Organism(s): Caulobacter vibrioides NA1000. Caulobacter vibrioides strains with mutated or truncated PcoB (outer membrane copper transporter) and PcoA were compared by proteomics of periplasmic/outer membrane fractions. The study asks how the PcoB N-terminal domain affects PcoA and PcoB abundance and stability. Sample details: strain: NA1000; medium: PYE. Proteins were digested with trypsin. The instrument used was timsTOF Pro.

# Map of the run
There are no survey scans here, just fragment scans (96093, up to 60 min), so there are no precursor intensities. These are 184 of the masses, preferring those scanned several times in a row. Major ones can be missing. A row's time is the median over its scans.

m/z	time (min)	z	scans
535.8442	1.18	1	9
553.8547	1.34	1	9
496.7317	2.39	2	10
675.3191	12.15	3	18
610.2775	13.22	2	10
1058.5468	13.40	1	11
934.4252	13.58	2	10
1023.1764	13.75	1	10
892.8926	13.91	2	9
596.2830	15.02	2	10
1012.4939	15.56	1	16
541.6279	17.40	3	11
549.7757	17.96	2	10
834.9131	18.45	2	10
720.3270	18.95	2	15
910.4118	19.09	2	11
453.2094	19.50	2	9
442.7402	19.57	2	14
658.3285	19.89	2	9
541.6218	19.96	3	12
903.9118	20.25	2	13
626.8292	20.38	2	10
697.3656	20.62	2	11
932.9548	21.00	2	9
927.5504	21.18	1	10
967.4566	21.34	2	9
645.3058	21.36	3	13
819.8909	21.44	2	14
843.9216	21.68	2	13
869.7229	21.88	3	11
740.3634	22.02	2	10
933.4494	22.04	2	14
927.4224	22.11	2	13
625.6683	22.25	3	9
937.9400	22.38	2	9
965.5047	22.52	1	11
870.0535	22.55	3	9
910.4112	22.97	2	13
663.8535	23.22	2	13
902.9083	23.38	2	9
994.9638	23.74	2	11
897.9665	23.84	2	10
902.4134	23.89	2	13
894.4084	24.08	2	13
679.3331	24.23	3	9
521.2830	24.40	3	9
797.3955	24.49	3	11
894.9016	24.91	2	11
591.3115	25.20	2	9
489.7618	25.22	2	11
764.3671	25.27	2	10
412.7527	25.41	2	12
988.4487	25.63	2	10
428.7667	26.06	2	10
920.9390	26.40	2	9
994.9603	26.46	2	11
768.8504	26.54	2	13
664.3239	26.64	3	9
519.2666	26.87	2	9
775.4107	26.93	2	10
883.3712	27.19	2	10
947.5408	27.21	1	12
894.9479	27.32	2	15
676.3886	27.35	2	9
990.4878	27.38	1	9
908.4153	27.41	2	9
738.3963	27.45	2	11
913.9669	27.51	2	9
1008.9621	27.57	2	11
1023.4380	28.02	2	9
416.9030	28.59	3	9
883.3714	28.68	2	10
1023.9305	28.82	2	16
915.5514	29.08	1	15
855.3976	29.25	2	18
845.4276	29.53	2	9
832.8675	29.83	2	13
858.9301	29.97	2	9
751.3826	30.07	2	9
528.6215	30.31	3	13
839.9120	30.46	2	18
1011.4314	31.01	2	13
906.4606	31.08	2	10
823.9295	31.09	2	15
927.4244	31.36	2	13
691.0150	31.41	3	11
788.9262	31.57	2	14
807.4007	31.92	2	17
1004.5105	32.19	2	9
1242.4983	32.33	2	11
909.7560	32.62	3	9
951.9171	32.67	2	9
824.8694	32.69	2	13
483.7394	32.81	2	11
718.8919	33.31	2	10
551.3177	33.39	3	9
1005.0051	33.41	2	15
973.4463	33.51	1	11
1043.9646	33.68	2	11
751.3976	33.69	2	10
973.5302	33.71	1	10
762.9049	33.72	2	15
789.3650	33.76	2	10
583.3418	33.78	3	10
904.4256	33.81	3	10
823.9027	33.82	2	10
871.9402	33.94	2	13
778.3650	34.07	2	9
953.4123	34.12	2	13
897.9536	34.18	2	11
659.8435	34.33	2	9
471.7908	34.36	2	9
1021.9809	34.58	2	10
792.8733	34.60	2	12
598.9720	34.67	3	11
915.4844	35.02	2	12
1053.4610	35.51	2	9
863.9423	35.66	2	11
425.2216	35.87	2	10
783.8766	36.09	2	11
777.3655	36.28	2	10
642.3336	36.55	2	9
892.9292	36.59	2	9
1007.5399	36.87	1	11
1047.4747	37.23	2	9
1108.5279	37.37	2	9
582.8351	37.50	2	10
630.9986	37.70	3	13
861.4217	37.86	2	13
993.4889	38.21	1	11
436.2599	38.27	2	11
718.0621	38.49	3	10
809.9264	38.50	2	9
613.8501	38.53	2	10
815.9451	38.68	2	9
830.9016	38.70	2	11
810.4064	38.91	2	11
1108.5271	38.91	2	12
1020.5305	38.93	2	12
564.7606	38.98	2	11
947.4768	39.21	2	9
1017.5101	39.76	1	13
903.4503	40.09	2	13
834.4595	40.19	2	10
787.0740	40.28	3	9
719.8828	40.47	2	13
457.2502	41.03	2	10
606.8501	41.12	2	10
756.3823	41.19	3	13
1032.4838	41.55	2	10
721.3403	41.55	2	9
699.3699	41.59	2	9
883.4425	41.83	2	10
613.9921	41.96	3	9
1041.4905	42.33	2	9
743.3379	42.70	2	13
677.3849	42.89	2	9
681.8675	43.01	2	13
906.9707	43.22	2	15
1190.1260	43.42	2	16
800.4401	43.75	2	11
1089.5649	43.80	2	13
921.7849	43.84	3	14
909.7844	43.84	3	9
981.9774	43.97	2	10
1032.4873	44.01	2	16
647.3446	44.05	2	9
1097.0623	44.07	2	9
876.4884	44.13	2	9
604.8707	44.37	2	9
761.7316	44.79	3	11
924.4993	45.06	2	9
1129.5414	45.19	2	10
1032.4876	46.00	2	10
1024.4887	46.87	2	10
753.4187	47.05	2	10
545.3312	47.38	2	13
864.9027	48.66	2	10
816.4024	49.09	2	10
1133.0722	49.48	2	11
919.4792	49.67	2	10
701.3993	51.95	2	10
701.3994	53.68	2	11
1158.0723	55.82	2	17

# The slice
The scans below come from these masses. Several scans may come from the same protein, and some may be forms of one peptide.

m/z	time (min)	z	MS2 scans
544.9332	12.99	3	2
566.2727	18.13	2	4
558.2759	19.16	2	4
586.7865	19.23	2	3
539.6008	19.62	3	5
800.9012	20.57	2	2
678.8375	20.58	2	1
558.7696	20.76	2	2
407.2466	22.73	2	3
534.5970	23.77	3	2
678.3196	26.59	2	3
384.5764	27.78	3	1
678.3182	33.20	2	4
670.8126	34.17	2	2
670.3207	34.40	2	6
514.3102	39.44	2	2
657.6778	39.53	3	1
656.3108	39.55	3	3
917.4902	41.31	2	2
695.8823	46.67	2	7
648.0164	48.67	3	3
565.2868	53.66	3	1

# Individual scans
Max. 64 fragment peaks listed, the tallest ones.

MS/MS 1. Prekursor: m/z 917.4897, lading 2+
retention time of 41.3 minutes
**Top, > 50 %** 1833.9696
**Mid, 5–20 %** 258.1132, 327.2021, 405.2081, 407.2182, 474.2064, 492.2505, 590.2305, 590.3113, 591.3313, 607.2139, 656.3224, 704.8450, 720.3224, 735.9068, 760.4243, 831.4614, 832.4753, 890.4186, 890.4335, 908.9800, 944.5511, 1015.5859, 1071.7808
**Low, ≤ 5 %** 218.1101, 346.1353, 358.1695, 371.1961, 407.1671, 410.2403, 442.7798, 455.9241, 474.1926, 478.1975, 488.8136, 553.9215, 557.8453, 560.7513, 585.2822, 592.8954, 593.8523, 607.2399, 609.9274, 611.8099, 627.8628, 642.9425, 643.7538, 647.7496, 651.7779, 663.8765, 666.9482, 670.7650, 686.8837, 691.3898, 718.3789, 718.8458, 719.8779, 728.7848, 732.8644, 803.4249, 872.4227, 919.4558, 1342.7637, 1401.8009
Peptide call: EAYAGDIVALAGLK(+57.02)ETR
Confidence: 70%
Other contenders: none of these, probability 30%
Peak identities: 346.1353: b3-18, 405.2081: y3, 474.1926: b5-18, 607.2399: b6, 691.3898: y13-18^2, 720.3224: b7, 735.9068: y14^2, 760.4243: y6, 831.4614: y7, 872.4227: b9-18, 890.4186: b9, 908.9800: parent-17^2, 944.5511: y8, 1015.5859: y9, 1342.7637: y12, 1833.9696: parent

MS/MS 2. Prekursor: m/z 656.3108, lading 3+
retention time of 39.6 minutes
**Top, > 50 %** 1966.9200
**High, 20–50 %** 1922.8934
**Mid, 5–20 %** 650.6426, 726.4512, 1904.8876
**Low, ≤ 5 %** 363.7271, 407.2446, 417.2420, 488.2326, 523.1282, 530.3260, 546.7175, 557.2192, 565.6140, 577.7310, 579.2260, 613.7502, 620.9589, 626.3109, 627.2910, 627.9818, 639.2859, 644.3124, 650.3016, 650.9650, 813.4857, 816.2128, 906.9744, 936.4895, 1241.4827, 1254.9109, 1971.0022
Peptide call: TGDTLC(+57.02)DPLKSPVILER with an iron(III) ion in place of three protons (+52.911 Da) (unlocalised)
Confidence: 40%
Other contenders: none of these, probability 60%
Peak identities: 363.7271: y6^2, 407.2446: y7^2, 417.2420: y3, 488.2326: b5, 530.3260: y4, 577.7310: b10^2, 650.3016: parent-18^3, 650.6426: parent-17^3, 726.4512: y6, 813.4857: y7, 816.2128: b7, 1241.4827: b11, 1966.9200: parent

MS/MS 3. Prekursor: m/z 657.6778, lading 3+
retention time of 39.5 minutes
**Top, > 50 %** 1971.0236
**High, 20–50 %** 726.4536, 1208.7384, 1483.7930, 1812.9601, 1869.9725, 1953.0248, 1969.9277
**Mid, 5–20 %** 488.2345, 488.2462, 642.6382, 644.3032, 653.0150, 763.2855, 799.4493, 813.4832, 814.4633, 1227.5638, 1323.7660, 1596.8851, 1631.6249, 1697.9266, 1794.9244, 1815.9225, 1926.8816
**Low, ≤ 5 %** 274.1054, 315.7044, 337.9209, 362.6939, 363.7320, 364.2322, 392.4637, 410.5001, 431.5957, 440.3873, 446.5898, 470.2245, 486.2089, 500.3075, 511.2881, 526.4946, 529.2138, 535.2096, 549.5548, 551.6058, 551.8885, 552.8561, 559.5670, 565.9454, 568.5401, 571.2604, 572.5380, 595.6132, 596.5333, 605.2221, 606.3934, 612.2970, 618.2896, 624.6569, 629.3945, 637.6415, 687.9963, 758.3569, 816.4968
Peptide call: TGDTLC(+57.02)DPLK(+57.02)SPVILER
Confidence: 70%
Other contenders: none of these, probability 30%
Peak identities: 274.1054: b3, 363.7320: y6^2, 470.2245: b5-18, 488.2345: b5, 511.2881: internal DPLK(+57.02), 571.2604: b10-17^2, 629.3945: y5, 726.4536: y6, 763.2855: b7, 813.4832: y7, 1208.7384: y10, 1227.5638: b11-18, 1323.7660: y11, 1483.7930: y12, 1596.8851: y13, 1697.9266: y14, 1794.9244: y15-18, 1812.9601: y15, 1869.9725: y16, 1971.0236: parent

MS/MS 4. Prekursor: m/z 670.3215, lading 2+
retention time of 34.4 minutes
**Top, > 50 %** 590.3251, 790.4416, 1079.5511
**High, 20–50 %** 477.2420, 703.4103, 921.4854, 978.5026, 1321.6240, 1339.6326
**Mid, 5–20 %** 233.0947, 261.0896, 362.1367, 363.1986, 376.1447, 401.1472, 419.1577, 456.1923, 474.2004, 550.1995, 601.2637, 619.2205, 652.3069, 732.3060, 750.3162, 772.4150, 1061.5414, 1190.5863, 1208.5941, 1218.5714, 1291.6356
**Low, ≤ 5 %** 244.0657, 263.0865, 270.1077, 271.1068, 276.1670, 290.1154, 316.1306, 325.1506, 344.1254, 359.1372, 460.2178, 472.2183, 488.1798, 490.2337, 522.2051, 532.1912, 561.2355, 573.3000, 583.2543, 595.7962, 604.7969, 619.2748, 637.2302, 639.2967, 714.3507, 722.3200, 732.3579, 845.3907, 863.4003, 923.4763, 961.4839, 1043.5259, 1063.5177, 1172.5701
Peptide call: METGMSLLNSTR
Confidence: 99%
Other contenders: n/a
Peak identities: 233.0947: a2, 261.0896: b2, 276.1670: y2, 290.1154: internal TGM, 344.1254: b3-18, 362.1367: b3, 363.1986: y3, 401.1472: b4-18, 419.1577: b4, 460.2178: y4-17, 477.2420: y4, 522.2051: a5, 532.1912: b5-18, 550.1995: b5, 573.3000: y5-17, 590.3251: y5, 595.7962: y11-18^2, 604.7969: y11^2, 619.2205: b6-18, 637.2302: b6, 703.4103: y6, 722.3200: a7, 732.3060: b7-18, 750.3162: b7, 790.4416: y7, 845.3907: b8-18, 863.4003: b8, 921.4854: y8, 961.4839: y9-17, 978.5026: y9, 1061.5414: y10-18, 1079.5511: y10, 1190.5863: y11-18, 1208.5941: y11, 1339.6326: parent

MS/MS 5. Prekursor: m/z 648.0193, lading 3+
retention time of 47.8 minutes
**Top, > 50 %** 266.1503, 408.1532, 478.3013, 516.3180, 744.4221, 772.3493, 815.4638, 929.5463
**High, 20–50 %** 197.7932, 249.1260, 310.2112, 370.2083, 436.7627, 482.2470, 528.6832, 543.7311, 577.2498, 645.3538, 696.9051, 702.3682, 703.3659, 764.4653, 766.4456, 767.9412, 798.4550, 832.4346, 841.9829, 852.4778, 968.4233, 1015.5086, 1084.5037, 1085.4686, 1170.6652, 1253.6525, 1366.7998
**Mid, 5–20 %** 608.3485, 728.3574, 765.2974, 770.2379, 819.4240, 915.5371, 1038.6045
Peptide call: MEFPAPVIEIAVEPK(+57.02)SK
Confidence: 35%
Other contenders: none of these, probability 65%
Peak identities: 266.1503: internal PAP, 310.2112: internal PVI, 370.2083: internal PK(+57.02)S, 408.1532: b3, 478.3013: internal PAPVI, 516.3180: y4, 645.3538: y5, 744.4221: y6, 767.9412: y14^2, 815.4638: y7, 1170.6652: y10, 1366.7998: y12

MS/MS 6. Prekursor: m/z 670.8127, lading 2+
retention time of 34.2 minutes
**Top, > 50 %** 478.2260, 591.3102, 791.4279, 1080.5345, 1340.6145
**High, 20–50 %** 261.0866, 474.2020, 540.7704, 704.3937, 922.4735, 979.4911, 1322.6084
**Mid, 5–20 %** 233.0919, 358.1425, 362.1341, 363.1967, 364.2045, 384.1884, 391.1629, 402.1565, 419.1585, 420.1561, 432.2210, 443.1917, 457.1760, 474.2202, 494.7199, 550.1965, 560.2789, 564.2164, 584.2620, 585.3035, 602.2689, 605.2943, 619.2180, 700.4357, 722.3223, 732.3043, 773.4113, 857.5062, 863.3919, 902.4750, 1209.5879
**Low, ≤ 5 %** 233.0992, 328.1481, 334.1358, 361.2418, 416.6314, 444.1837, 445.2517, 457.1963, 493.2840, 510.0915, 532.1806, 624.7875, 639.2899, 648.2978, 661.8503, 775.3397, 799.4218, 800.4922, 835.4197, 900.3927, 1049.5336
Relative to scan 4, this peptide measures about 0.98 Da heavier. The peaks in common include that scan's b2, b3, b4, b5, b8 and y3. Shifted by that mass: that scan's y4 to 478.2260, y5 to 591.3102, y6 to 704.3937, y7 to 791.4279, y8 to 922.4735.
Peptide call: METGMSLLN(+0.98)STR
Confidence: 99%
Other contenders: n/a
Peak identities: 233.0919: a2, 261.0866: b2, 362.1341: b3, 363.1967: y3, 391.1629: a4, 419.1585: b4, 478.2260: y4, 532.1806: b5-18, 540.7704: y10^2, 550.1965: b5, 591.3102: y5, 605.2943: y11^2, 619.2180: b6-18, 704.3937: y6, 732.3043: b7-18, 773.4113: y7-18, 791.4279: y7, 863.3919: b8, 922.4735: y8, 979.4911: y9, 1080.5345: y10, 1209.5879: y11, 1340.6145: parent

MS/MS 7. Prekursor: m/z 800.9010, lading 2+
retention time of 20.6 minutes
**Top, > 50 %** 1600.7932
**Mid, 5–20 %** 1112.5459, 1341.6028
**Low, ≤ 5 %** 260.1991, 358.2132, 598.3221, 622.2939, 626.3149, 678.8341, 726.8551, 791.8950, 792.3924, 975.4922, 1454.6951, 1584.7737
Peptide call: MLLMHSNNREDIK
Confidence: 99%
Other contenders: n/a
Peak identities: 260.1991: y2, 358.2132: b3, 598.3221: a5, 622.2939: y10^2, 626.3149: b5, 678.8341: y11^2, 726.8551: y12-17^2, 791.8950: parent-18^2, 792.3924: parent-17^2, 975.4922: y8, 1112.5459: y9, 1341.6028: b11, 1454.6951: b12, 1600.7932: parent

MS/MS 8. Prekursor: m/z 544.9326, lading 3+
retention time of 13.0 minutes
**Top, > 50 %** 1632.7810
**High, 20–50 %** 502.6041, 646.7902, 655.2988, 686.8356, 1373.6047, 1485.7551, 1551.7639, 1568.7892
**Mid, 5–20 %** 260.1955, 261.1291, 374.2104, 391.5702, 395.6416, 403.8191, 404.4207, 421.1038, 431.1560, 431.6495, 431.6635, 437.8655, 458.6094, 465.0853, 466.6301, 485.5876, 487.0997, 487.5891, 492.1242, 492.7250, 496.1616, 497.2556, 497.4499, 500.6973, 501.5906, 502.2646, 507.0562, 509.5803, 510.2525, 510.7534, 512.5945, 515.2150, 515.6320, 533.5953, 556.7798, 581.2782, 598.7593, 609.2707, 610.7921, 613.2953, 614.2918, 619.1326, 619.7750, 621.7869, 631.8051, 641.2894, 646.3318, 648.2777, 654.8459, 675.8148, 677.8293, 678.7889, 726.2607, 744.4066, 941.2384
Peptide call: M(+15.99)LLM(+15.99)HSNNREDIK
Confidence: 90%
Other contenders: n/a
Peak identities: 260.1955: y2, 261.1291: b2, 374.2104: b3, 556.7798: y9^2, 621.7869: y10-17^2, 677.8293: y11-18^2, 678.7889: b11-17^2, 686.8356: y11^2, 1373.6047: b11, 1485.7551: y12, 1632.7810: parent

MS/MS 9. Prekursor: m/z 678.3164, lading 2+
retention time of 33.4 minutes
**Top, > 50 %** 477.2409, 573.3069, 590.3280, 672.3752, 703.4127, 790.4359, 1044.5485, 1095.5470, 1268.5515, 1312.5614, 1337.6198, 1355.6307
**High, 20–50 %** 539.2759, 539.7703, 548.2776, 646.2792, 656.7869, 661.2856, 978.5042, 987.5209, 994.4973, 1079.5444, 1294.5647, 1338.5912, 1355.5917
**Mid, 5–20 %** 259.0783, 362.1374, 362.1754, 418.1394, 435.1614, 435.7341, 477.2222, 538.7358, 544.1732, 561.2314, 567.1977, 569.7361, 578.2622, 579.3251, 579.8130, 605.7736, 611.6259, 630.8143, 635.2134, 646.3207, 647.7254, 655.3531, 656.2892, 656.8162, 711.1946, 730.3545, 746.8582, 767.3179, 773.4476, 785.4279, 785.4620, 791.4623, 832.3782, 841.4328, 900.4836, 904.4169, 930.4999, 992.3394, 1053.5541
Relative to scan 4, the neutral mass is about 15.99 Da heavier. Recurring here: scan 4's b3, y4, y5, y6 and y7. Moved by the same mass: scan 4's y9 to 994.4973, y10 to 1095.5470.
Peptide call: METGM(+15.99)SLLNSTR
Confidence: 99%
Other contenders: n/a
Peak identities: 362.1374: b3, 477.2409: y4, 539.2759: y10-18^2, 548.2776: y10^2, 590.3280: y5, 635.2134: b6-18, 646.3207: parent-64^2, 703.4127: y6, 790.4359: y7, 930.4999: y9-64, 994.4973: y9, 1095.5470: y10, 1355.6307: parent
Another precursor seems to contribute: AGALGSDLVGINNR [z=2] - 573.3069: y5, 672.3752: y6, 785.4620: y7, 900.4836: y8, 987.5209: y9, 1044.5485: y10

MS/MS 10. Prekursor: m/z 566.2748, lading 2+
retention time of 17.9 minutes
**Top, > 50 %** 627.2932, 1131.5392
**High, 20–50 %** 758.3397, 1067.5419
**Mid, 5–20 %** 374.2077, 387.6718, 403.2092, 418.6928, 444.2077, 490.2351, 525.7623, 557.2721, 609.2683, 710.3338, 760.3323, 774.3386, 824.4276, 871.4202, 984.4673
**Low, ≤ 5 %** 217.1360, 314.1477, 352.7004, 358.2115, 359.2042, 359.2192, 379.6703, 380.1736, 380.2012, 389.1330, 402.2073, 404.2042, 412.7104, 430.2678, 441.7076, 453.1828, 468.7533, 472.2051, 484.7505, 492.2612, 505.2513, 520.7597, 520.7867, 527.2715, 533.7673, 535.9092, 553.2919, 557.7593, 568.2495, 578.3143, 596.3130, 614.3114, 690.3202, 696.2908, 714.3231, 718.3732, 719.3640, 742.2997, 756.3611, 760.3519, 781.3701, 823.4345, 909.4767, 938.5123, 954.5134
Peptide call: M(+15.99)LLMHSNNR
Confidence: 95%
Other contenders: n/a
Peak identities: 314.1477: y5^2, 358.2115: internal LLM, 374.2077: b3, 379.6703: y6^2, 403.2092: y3, 453.1828: internal HSNN, 490.2351: y4, 505.2513: b4, 557.2721: parent-18^2, 557.7593: parent-17^2, 627.2932: y5, 758.3397: y6, 871.4202: y7, 1131.5392: parent

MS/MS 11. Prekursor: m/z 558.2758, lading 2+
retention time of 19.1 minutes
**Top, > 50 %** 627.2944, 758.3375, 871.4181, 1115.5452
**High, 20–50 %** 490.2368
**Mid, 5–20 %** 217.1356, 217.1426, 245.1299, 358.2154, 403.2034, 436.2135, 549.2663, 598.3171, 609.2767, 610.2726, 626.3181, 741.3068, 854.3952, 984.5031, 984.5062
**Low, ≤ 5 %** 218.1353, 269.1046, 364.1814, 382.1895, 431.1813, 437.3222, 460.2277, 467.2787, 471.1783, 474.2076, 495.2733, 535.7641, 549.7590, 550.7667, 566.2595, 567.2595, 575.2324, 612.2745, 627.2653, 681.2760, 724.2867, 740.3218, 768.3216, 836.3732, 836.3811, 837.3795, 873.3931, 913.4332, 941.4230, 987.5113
Relative to scan 10, the neutral mass is about 16.00 Da lighter. The peaks in common include scan 10's y3, y4, y5, y6 and y7. Moved by the same mass: that scan's b3 to 358.2154.
Peptide call: MLLMHSNNR
Confidence: 99%
Other contenders: n/a
Peak identities: 217.1356: a2, 245.1299: b2, 269.1046: internal MH, 358.2154: b3, 382.1895: internal LMH, 403.2034: y3, 436.2135: y7^2, 490.2368: y4, 495.2733: internal LLMH, 549.2663: parent-18^2, 549.7590: parent-17^2, 598.3171: a5, 610.2726: y5-17, 626.3181: b5, 627.2944: y5, 740.3218: y6-18, 741.3068: y6-17, 758.3375: y6, 854.3952: y7-17, 871.4181: y7, 913.4332: a8, 941.4230: b8, 984.5031: y8, 1115.5452: parent

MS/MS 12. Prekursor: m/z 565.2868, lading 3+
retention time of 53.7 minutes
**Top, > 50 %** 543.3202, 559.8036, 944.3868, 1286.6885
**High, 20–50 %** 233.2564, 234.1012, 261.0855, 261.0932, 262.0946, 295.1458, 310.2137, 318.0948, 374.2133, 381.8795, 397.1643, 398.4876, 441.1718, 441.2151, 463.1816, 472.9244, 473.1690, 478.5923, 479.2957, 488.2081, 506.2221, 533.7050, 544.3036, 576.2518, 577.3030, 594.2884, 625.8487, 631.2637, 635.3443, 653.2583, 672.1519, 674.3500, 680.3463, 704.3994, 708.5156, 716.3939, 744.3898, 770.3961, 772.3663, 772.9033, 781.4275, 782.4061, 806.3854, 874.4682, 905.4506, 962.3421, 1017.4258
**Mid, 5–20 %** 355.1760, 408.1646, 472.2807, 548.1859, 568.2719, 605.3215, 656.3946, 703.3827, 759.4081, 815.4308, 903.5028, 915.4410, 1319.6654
Peptide call: no peptide assigned

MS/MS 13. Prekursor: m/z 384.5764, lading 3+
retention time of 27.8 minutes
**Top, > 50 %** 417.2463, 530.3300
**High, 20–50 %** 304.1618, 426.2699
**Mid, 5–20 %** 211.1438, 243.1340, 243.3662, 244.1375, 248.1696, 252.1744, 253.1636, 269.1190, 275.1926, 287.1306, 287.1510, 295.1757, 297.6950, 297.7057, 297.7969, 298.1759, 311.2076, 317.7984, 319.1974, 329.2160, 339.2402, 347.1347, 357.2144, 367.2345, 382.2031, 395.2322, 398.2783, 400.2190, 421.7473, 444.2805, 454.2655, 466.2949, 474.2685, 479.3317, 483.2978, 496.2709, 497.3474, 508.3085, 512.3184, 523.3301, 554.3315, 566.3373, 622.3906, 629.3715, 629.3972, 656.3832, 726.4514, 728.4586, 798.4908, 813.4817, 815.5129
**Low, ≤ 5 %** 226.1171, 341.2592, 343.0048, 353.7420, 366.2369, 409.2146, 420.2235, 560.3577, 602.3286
Peptide call: PLKSPVILER
Confidence: 99%
Other contenders: n/a
Peak identities: 211.1438: b2, 243.1340: internal LE, 253.1636: b5-18^2, 287.1306: y2-17, 304.1618: y2, 311.2076: internal LKS-18, 329.2160: internal LKS, 339.2402: b3, 398.2783: a4, 400.2190: y3-17, 417.2463: y3, 426.2699: b4, 512.3184: y4-18, 523.3301: b5, 530.3300: y4, 622.3906: b6, 629.3972: y5, 726.4514: y6, 813.4817: y7

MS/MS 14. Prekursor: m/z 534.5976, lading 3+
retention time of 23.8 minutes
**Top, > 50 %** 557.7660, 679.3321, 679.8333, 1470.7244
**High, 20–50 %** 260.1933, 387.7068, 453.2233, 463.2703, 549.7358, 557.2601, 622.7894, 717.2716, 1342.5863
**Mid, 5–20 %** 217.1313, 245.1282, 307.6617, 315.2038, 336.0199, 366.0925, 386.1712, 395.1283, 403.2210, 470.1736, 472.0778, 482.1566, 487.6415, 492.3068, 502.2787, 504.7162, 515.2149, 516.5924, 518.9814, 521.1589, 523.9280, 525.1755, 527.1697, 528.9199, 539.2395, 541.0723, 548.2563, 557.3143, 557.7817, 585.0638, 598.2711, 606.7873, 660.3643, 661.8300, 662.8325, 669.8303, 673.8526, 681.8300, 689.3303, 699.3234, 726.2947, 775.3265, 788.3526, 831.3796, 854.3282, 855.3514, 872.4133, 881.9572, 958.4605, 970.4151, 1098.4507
Compared with scan 7, this peptide measures about 0.98 Da heavier. The peaks in common include that scan's y2. Shifted by that mass, divided by the ion's charge: that scan's b11 to 1342.5863, y10^2 to 622.7894, y11^2 to 679.3321.
Peptide call: MLLMHSN(+0.98)NREDIK
Confidence: 80%
Other contenders: MLLMHSNN(+0.98)REDIK, probability 15%
Same sequence; the site is what is uncertain.
Peak identities, assuming the first: 245.1282: b2, 260.1933: y2, 387.7068: y6^2, 453.2233: y11^3, 515.2149: internal N(+0.98)NRE, 528.9199: parent-17^3, 548.2563: y9-18^2, 557.2601: y9^2, 622.7894: y10^2, 660.3643: y5, 679.3321: y11^2, 679.8333: y11^2 iso1, 872.4133: y7-17, 958.4605: y8-18, 1342.5863: b11, 1470.7244: y12

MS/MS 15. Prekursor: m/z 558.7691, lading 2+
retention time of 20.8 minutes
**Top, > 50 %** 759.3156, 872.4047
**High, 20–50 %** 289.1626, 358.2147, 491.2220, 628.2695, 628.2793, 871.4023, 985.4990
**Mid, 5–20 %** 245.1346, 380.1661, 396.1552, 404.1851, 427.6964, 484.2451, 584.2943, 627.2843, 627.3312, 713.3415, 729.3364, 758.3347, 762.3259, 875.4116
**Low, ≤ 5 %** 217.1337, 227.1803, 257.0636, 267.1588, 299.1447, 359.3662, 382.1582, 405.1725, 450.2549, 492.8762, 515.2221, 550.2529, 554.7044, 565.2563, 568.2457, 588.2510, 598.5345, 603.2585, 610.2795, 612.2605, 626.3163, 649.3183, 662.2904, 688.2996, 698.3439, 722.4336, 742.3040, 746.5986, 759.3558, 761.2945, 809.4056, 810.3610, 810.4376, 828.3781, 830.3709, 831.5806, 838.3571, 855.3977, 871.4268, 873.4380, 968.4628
Against scan 11, this peptide measures about 0.99 Da heavier. Shared peaks include scan 11's b2, b3 and b5. Moved by the same mass: that scan's y3 to 404.1851, y4 to 491.2220, y5 to 628.2793, y6 to 759.3156, y7 to 872.4047.
Peptide call: MLLMHSN(+0.98)NR
Confidence: 99%
Other contenders: n/a
Peak identities: 217.1337: a2, 245.1346: b2, 289.1626: y2, 358.2147: b3, 380.1661: y6^2, 404.1851: y3, 427.6964: y7-18^2, 484.2451: y8-18^2, 491.2220: y4, 550.2529: parent-17^2, 610.2795: y5-18, 626.3163: b5, 628.2793: y5, 713.3415: b6, 742.3040: y6-17, 759.3156: y6, 810.3610: b7-18, 828.3781: b7, 872.4047: y7, 968.4628: y8-17, 985.4990: y8

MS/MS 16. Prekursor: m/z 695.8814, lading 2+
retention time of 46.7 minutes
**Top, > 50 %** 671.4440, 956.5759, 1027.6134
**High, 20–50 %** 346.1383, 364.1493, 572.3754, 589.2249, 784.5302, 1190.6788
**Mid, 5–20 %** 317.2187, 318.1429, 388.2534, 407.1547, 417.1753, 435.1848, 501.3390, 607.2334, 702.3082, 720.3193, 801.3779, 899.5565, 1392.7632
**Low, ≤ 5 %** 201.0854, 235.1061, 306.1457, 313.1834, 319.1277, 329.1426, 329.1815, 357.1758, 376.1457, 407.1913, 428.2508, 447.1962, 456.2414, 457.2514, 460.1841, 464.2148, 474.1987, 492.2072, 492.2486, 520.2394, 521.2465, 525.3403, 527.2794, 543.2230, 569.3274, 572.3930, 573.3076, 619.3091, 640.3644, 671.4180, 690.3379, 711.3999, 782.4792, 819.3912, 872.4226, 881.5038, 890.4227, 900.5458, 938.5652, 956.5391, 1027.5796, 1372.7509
Peptide call: EAYAGDIVALAGLK
Confidence: 99%
Other contenders: n/a
Peak identities: 201.0854: b2, 235.1061: internal AY, 306.1457: internal AYA, 317.2187: y3, 346.1383: b3-18, 357.1758: internal AGDI, 364.1493: b3, 388.2534: y4, 407.1547: internal YAGD, 407.1913: a4, 417.1753: b4-18, 435.1848: b4, 464.2148: a5, 474.1987: b5-18, 492.2072: b5, 501.3390: y5, 572.3754: y6, 589.2249: b6-18, 607.2334: b6, 671.4440: y7, 702.3082: b7-18, 720.3193: b7, 784.5302: y8, 801.3779: b8-18, 819.3912: b8, 872.4226: b9-18, 890.4227: b9, 899.5565: y9, 938.5652: y10-18, 956.5759: y10, 1027.6134: y11, 1190.6788: y12

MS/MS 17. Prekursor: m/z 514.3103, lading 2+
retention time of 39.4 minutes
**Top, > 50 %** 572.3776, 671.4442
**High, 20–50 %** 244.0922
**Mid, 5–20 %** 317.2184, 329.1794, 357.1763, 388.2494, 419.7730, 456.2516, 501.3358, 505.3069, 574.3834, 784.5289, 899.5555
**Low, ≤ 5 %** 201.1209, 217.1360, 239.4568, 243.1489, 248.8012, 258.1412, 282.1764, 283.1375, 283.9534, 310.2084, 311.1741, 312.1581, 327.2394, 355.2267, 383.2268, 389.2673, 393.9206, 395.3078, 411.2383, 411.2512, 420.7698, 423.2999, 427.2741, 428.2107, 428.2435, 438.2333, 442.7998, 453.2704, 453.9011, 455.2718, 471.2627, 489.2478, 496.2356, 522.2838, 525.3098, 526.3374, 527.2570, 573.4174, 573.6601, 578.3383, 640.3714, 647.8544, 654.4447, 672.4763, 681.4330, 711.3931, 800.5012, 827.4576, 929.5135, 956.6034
Against scan 16, the neutral mass is about 363.14 Da lighter. Shared peaks include that scan's y3, y4, y5, y6, y7, y8 and y9. Shifted by that mass: scan 16's b6 to 244.0922 (b3 here), b7 to 357.1763 (b4 here), b8 to 456.2516 (b5 here).
Peptide call: AGDIVALAGLK
Confidence: 99%
Other contenders: n/a
Peak identities: 244.0922: b3, 317.2184: y3, 329.1794: a4, 357.1763: b4, 388.2494: y4, 438.2333: b5-18, 456.2516: b5, 501.3358: y5, 505.3069: parent-18^2, 572.3776: y6, 640.3714: b7, 671.4442: y7, 711.3931: b8, 784.5289: y8, 899.5555: y9

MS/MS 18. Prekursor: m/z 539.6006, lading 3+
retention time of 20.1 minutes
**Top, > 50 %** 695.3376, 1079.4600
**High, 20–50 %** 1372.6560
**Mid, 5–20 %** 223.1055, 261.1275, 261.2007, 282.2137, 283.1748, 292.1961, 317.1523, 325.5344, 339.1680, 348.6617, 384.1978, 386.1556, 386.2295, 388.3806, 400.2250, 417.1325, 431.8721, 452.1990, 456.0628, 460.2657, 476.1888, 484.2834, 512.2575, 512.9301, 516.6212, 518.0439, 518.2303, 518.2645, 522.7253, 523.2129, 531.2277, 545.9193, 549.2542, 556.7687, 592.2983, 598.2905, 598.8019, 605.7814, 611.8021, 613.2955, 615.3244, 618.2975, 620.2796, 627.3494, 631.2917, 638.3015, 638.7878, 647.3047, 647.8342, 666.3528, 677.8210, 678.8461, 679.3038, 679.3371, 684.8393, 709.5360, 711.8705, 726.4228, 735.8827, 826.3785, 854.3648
Against scan 8, this peptide measures about 16.00 Da lighter. The peaks in common include that scan's b2 and y9^2. Moved by the same mass, divided by the ion's charge: scan 8's y11^2 to 678.8461.
Peptide call: M(+15.99)LLMHSNNREDIK
Confidence: 85%
Other contenders: none of these, probability 15%
Peak identities: 261.1275: b2, 518.2645: parent-64^3, 556.7687: y9^2, 613.2955: y10-18^2, 678.8461: y11^2, 679.3038: b11^2

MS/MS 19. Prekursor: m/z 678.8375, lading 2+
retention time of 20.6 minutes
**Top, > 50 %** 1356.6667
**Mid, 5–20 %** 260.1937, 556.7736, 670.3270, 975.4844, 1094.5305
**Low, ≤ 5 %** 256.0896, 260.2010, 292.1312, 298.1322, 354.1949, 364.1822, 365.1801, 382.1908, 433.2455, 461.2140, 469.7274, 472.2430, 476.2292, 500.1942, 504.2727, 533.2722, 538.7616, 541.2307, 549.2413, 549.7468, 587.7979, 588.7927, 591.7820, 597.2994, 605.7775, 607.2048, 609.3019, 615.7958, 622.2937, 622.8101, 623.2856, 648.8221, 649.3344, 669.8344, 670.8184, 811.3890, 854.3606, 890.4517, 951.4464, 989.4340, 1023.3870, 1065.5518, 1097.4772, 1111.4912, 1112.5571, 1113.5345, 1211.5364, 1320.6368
Relative to scan 7, this peptide measures about 244.13 Da lighter. Recurring here: that scan's y2, y8, y9 and y10^2. Shifted by that mass, divided by the ion's charge: scan 7's b5 to 382.1908 (b3 here), b11 to 1097.4772 (b9 here), y11^2 to 556.7736 (y9^2 here).
Peptide call: LMHSNNREDIK
Confidence: 99%
Other contenders: n/a
Peak identities: 260.1937: y2, 292.1312: b5^2, 354.1949: a3, 364.1822: b3-18, 382.1908: b3, 504.2727: y4, 549.2413: b9^2, 549.7468: b9^2 iso1, 556.7736: y9^2, 605.7775: b10^2, 622.2937: y10^2, 669.8344: parent-18^2, 670.3270: parent-17^2, 975.4844: y8, 1094.5305: y9-18, 1097.4772: b9, 1112.5571: y9, 1356.6667: parent

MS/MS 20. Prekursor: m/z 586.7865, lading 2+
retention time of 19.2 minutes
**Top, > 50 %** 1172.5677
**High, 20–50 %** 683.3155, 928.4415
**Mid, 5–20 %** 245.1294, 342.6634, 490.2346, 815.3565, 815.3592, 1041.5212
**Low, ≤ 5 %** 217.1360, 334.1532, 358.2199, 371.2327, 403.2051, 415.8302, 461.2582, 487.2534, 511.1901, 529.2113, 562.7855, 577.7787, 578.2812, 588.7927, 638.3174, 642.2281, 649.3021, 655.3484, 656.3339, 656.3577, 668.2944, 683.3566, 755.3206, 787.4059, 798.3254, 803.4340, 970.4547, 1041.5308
Compared with scan 11, the neutral mass is about 57.02 Da heavier. Recurring here: scan 11's b2, b3, y3 and y4. Shifted by that mass: scan 11's y6 to 815.3565, y7 to 928.4415, y8 to 1041.5212.
Peptide call: MLLMH(+57.02)SNNR
Confidence: 75%
Other contenders: none of these, probability 25%
Peak identities: 217.1360: a2, 245.1294: b2, 334.1532: y5-17^2, 342.6634: y5^2, 358.2199: b3, 403.2051: y3, 490.2346: y4, 577.7787: parent-18^2, 578.2812: parent-17^2, 798.3254: y6-17, 815.3565: y6, 928.4415: y7, 1041.5212: y8, 1172.5677: parent

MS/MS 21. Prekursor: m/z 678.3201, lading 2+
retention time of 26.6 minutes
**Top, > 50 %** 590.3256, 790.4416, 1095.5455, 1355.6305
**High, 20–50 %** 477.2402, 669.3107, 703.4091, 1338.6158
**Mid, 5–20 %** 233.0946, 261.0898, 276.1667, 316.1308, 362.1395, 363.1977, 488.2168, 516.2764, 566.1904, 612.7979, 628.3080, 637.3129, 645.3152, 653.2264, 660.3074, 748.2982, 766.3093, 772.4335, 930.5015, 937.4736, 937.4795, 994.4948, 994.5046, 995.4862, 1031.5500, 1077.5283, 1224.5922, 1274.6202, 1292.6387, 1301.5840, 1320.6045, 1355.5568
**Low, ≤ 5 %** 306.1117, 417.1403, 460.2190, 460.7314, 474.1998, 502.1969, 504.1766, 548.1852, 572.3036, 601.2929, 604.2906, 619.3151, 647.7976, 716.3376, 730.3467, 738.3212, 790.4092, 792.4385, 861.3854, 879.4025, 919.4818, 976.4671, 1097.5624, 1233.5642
The same precursor as scan 9, but 7 min earlier. Shared peaks include that scan's b3, y4, y5, y6, y7, y9 and y10.
Peptide call: METGM(+15.99)SLLNSTR
Confidence: 99%
Other contenders: n/a
Peak identities: 233.0946: a2, 261.0898: b2, 276.1667: y2, 306.1117: internal TGM(+15.99), 362.1395: b3, 363.1977: y3, 460.2190: y4-17, 460.7314: y8-17^2, 477.2402: y4, 502.1969: b5-64, 548.1852: b5-18, 566.1904: b5, 590.3256: y5, 604.2906: y11-17^2, 612.7979: y11^2, 653.2264: b6, 669.3107: parent-18^2, 703.4091: y6, 748.2982: b7-18, 766.3093: b7, 772.4335: y7-18, 790.4416: y7, 861.3854: b8-18, 879.4025: b8, 930.5015: y9-64, 937.4795: y8, 994.4948: y9, 1031.5500: y10-64, 1077.5283: y10-18, 1095.5455: y10, 1224.5922: y11, 1355.6305: parent

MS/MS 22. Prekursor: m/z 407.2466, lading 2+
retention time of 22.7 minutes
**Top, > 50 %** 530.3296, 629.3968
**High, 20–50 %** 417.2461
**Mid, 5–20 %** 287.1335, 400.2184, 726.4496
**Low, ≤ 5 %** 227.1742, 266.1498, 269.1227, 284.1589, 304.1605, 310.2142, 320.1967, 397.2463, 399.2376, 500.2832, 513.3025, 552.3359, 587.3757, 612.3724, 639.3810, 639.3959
Against scan 13, the neutral mass is about 338.23 Da lighter. The peaks in common include that scan's y2, y3, y4, y5 and y6. Moved by the same mass: scan 13's b6 to 284.1589 (b3 here).
Peptide call: SPVILER
Confidence: 99%
Other contenders: n/a
Peak identities: 227.1742: internal IL, 266.1498: b3-18, 284.1589: b3, 287.1335: y2-17, 304.1605: y2, 310.2142: internal PVI, 397.2463: b4, 399.2376: y3-18, 400.2184: y3-17, 417.2461: y3, 513.3025: y4-17, 530.3296: y4, 552.3359: internal PVILE, 612.3724: y5-17, 629.3968: y5, 639.3810: b6, 726.4496: y6

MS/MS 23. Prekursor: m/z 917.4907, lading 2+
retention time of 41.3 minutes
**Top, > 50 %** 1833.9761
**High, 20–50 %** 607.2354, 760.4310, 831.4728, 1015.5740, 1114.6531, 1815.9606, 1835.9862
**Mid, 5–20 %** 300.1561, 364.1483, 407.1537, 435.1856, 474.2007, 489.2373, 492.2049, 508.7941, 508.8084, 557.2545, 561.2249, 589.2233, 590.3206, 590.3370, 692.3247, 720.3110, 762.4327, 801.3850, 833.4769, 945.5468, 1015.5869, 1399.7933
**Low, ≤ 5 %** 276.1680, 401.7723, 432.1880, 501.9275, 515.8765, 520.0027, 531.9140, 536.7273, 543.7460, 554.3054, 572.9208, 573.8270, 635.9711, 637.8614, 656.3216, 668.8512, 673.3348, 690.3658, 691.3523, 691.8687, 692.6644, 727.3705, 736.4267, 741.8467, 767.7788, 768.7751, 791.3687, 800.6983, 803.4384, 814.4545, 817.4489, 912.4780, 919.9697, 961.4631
Compared with scan 16, the neutral mass is about 443.22 Da heavier. Recurring here: that scan's b3, b4, b5, b6 and b7. Shifted by that mass: that scan's y3 to 760.4310 (y6 here), y4 to 831.4728 (y7 here), y6 to 1015.5869 (y9 here), y7 to 1114.6531 (y10 here), y10 to 1399.7933 (y13 here).
Peptide call: EAYAGDIVALAGLK(+57.02)ETR
Confidence: 70%
Other contenders: none of these, probability 30%
Peak identities: 276.1680: y2, 364.1483: b3, 407.1537: internal YAGD, 435.1856: b4, 474.2007: b5-18, 492.2049: b5, 589.2233: b6-18, 590.3206: y4, 607.2354: b6, 692.3247: a7, 720.3110: b7, 760.4310: y6, 801.3850: b8-18, 814.4545: y7-17, 817.4489: y15^2, 831.4728: y7, 1015.5869: y9, 1114.6531: y10, 1399.7933: y13, 1833.9761: parent

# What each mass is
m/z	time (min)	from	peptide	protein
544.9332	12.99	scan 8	M(+15.99)LLM(+15.99)HSNNREDIK	fusA
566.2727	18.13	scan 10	M(+15.99)LLMHSNNR	fusA
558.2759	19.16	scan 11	MLLMHSNNR	fusA
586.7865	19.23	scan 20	MLLMH(+57.02)SNNR (uncertain)	fusA, if the peptide is right
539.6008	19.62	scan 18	M(+15.99)LLMHSNNREDIK	fusA
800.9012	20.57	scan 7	MLLMHSNNREDIK	fusA
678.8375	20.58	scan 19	LMHSNNREDIK	fusA
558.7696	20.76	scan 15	MLLMHSN(+0.98)NR	fusA
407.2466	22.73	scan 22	SPVILER	fusA
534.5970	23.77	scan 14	MLLMHSN(+0.98)NREDIK (site uncertain)	fusA
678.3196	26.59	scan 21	METGM(+15.99)SLLNSTR	fusA
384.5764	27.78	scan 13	PLKSPVILER	fusA
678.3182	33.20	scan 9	METGM(+15.99)SLLNSTR	fusA
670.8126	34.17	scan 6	METGMSLLN(+0.98)STR	fusA
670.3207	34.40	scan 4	METGMSLLNSTR	fusA
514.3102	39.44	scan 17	AGDIVALAGLK	fusA
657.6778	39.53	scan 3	TGDTLC(+57.02)DPLK(+57.02)SPVILER (uncertain)	fusA, if the peptide is right
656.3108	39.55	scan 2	TGDTLC(+57.02)DPLKSPVILER, carrying an iron(III) ion in place of three protons (+52.911 Da) at an undetermined site (only a guess)	fusA, if the peptide is right
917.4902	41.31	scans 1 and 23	EAYAGDIVALAGLK(+57.02)ETR (uncertain)	fusA, if the peptide is right
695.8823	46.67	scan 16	EAYAGDIVALAGLK	fusA
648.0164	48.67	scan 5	MEFPAPVIEIAVEPK(+57.02)SK (only a guess)	fusA, if the peptide is right
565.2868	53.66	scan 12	no label	-

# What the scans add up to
- Scans 4, 6, 7, 8, 9, 10, 11, 13, 14, 15, 16, 17, 18, 19, 21 and 22: 8 peptides of Elongation factor G (fusA, B8H414). These scans cover residues 335-346, 355-381 and 392-401 of its 692 residues. Scans 1, 2, 3, 5, 20 and 23 may belong here too.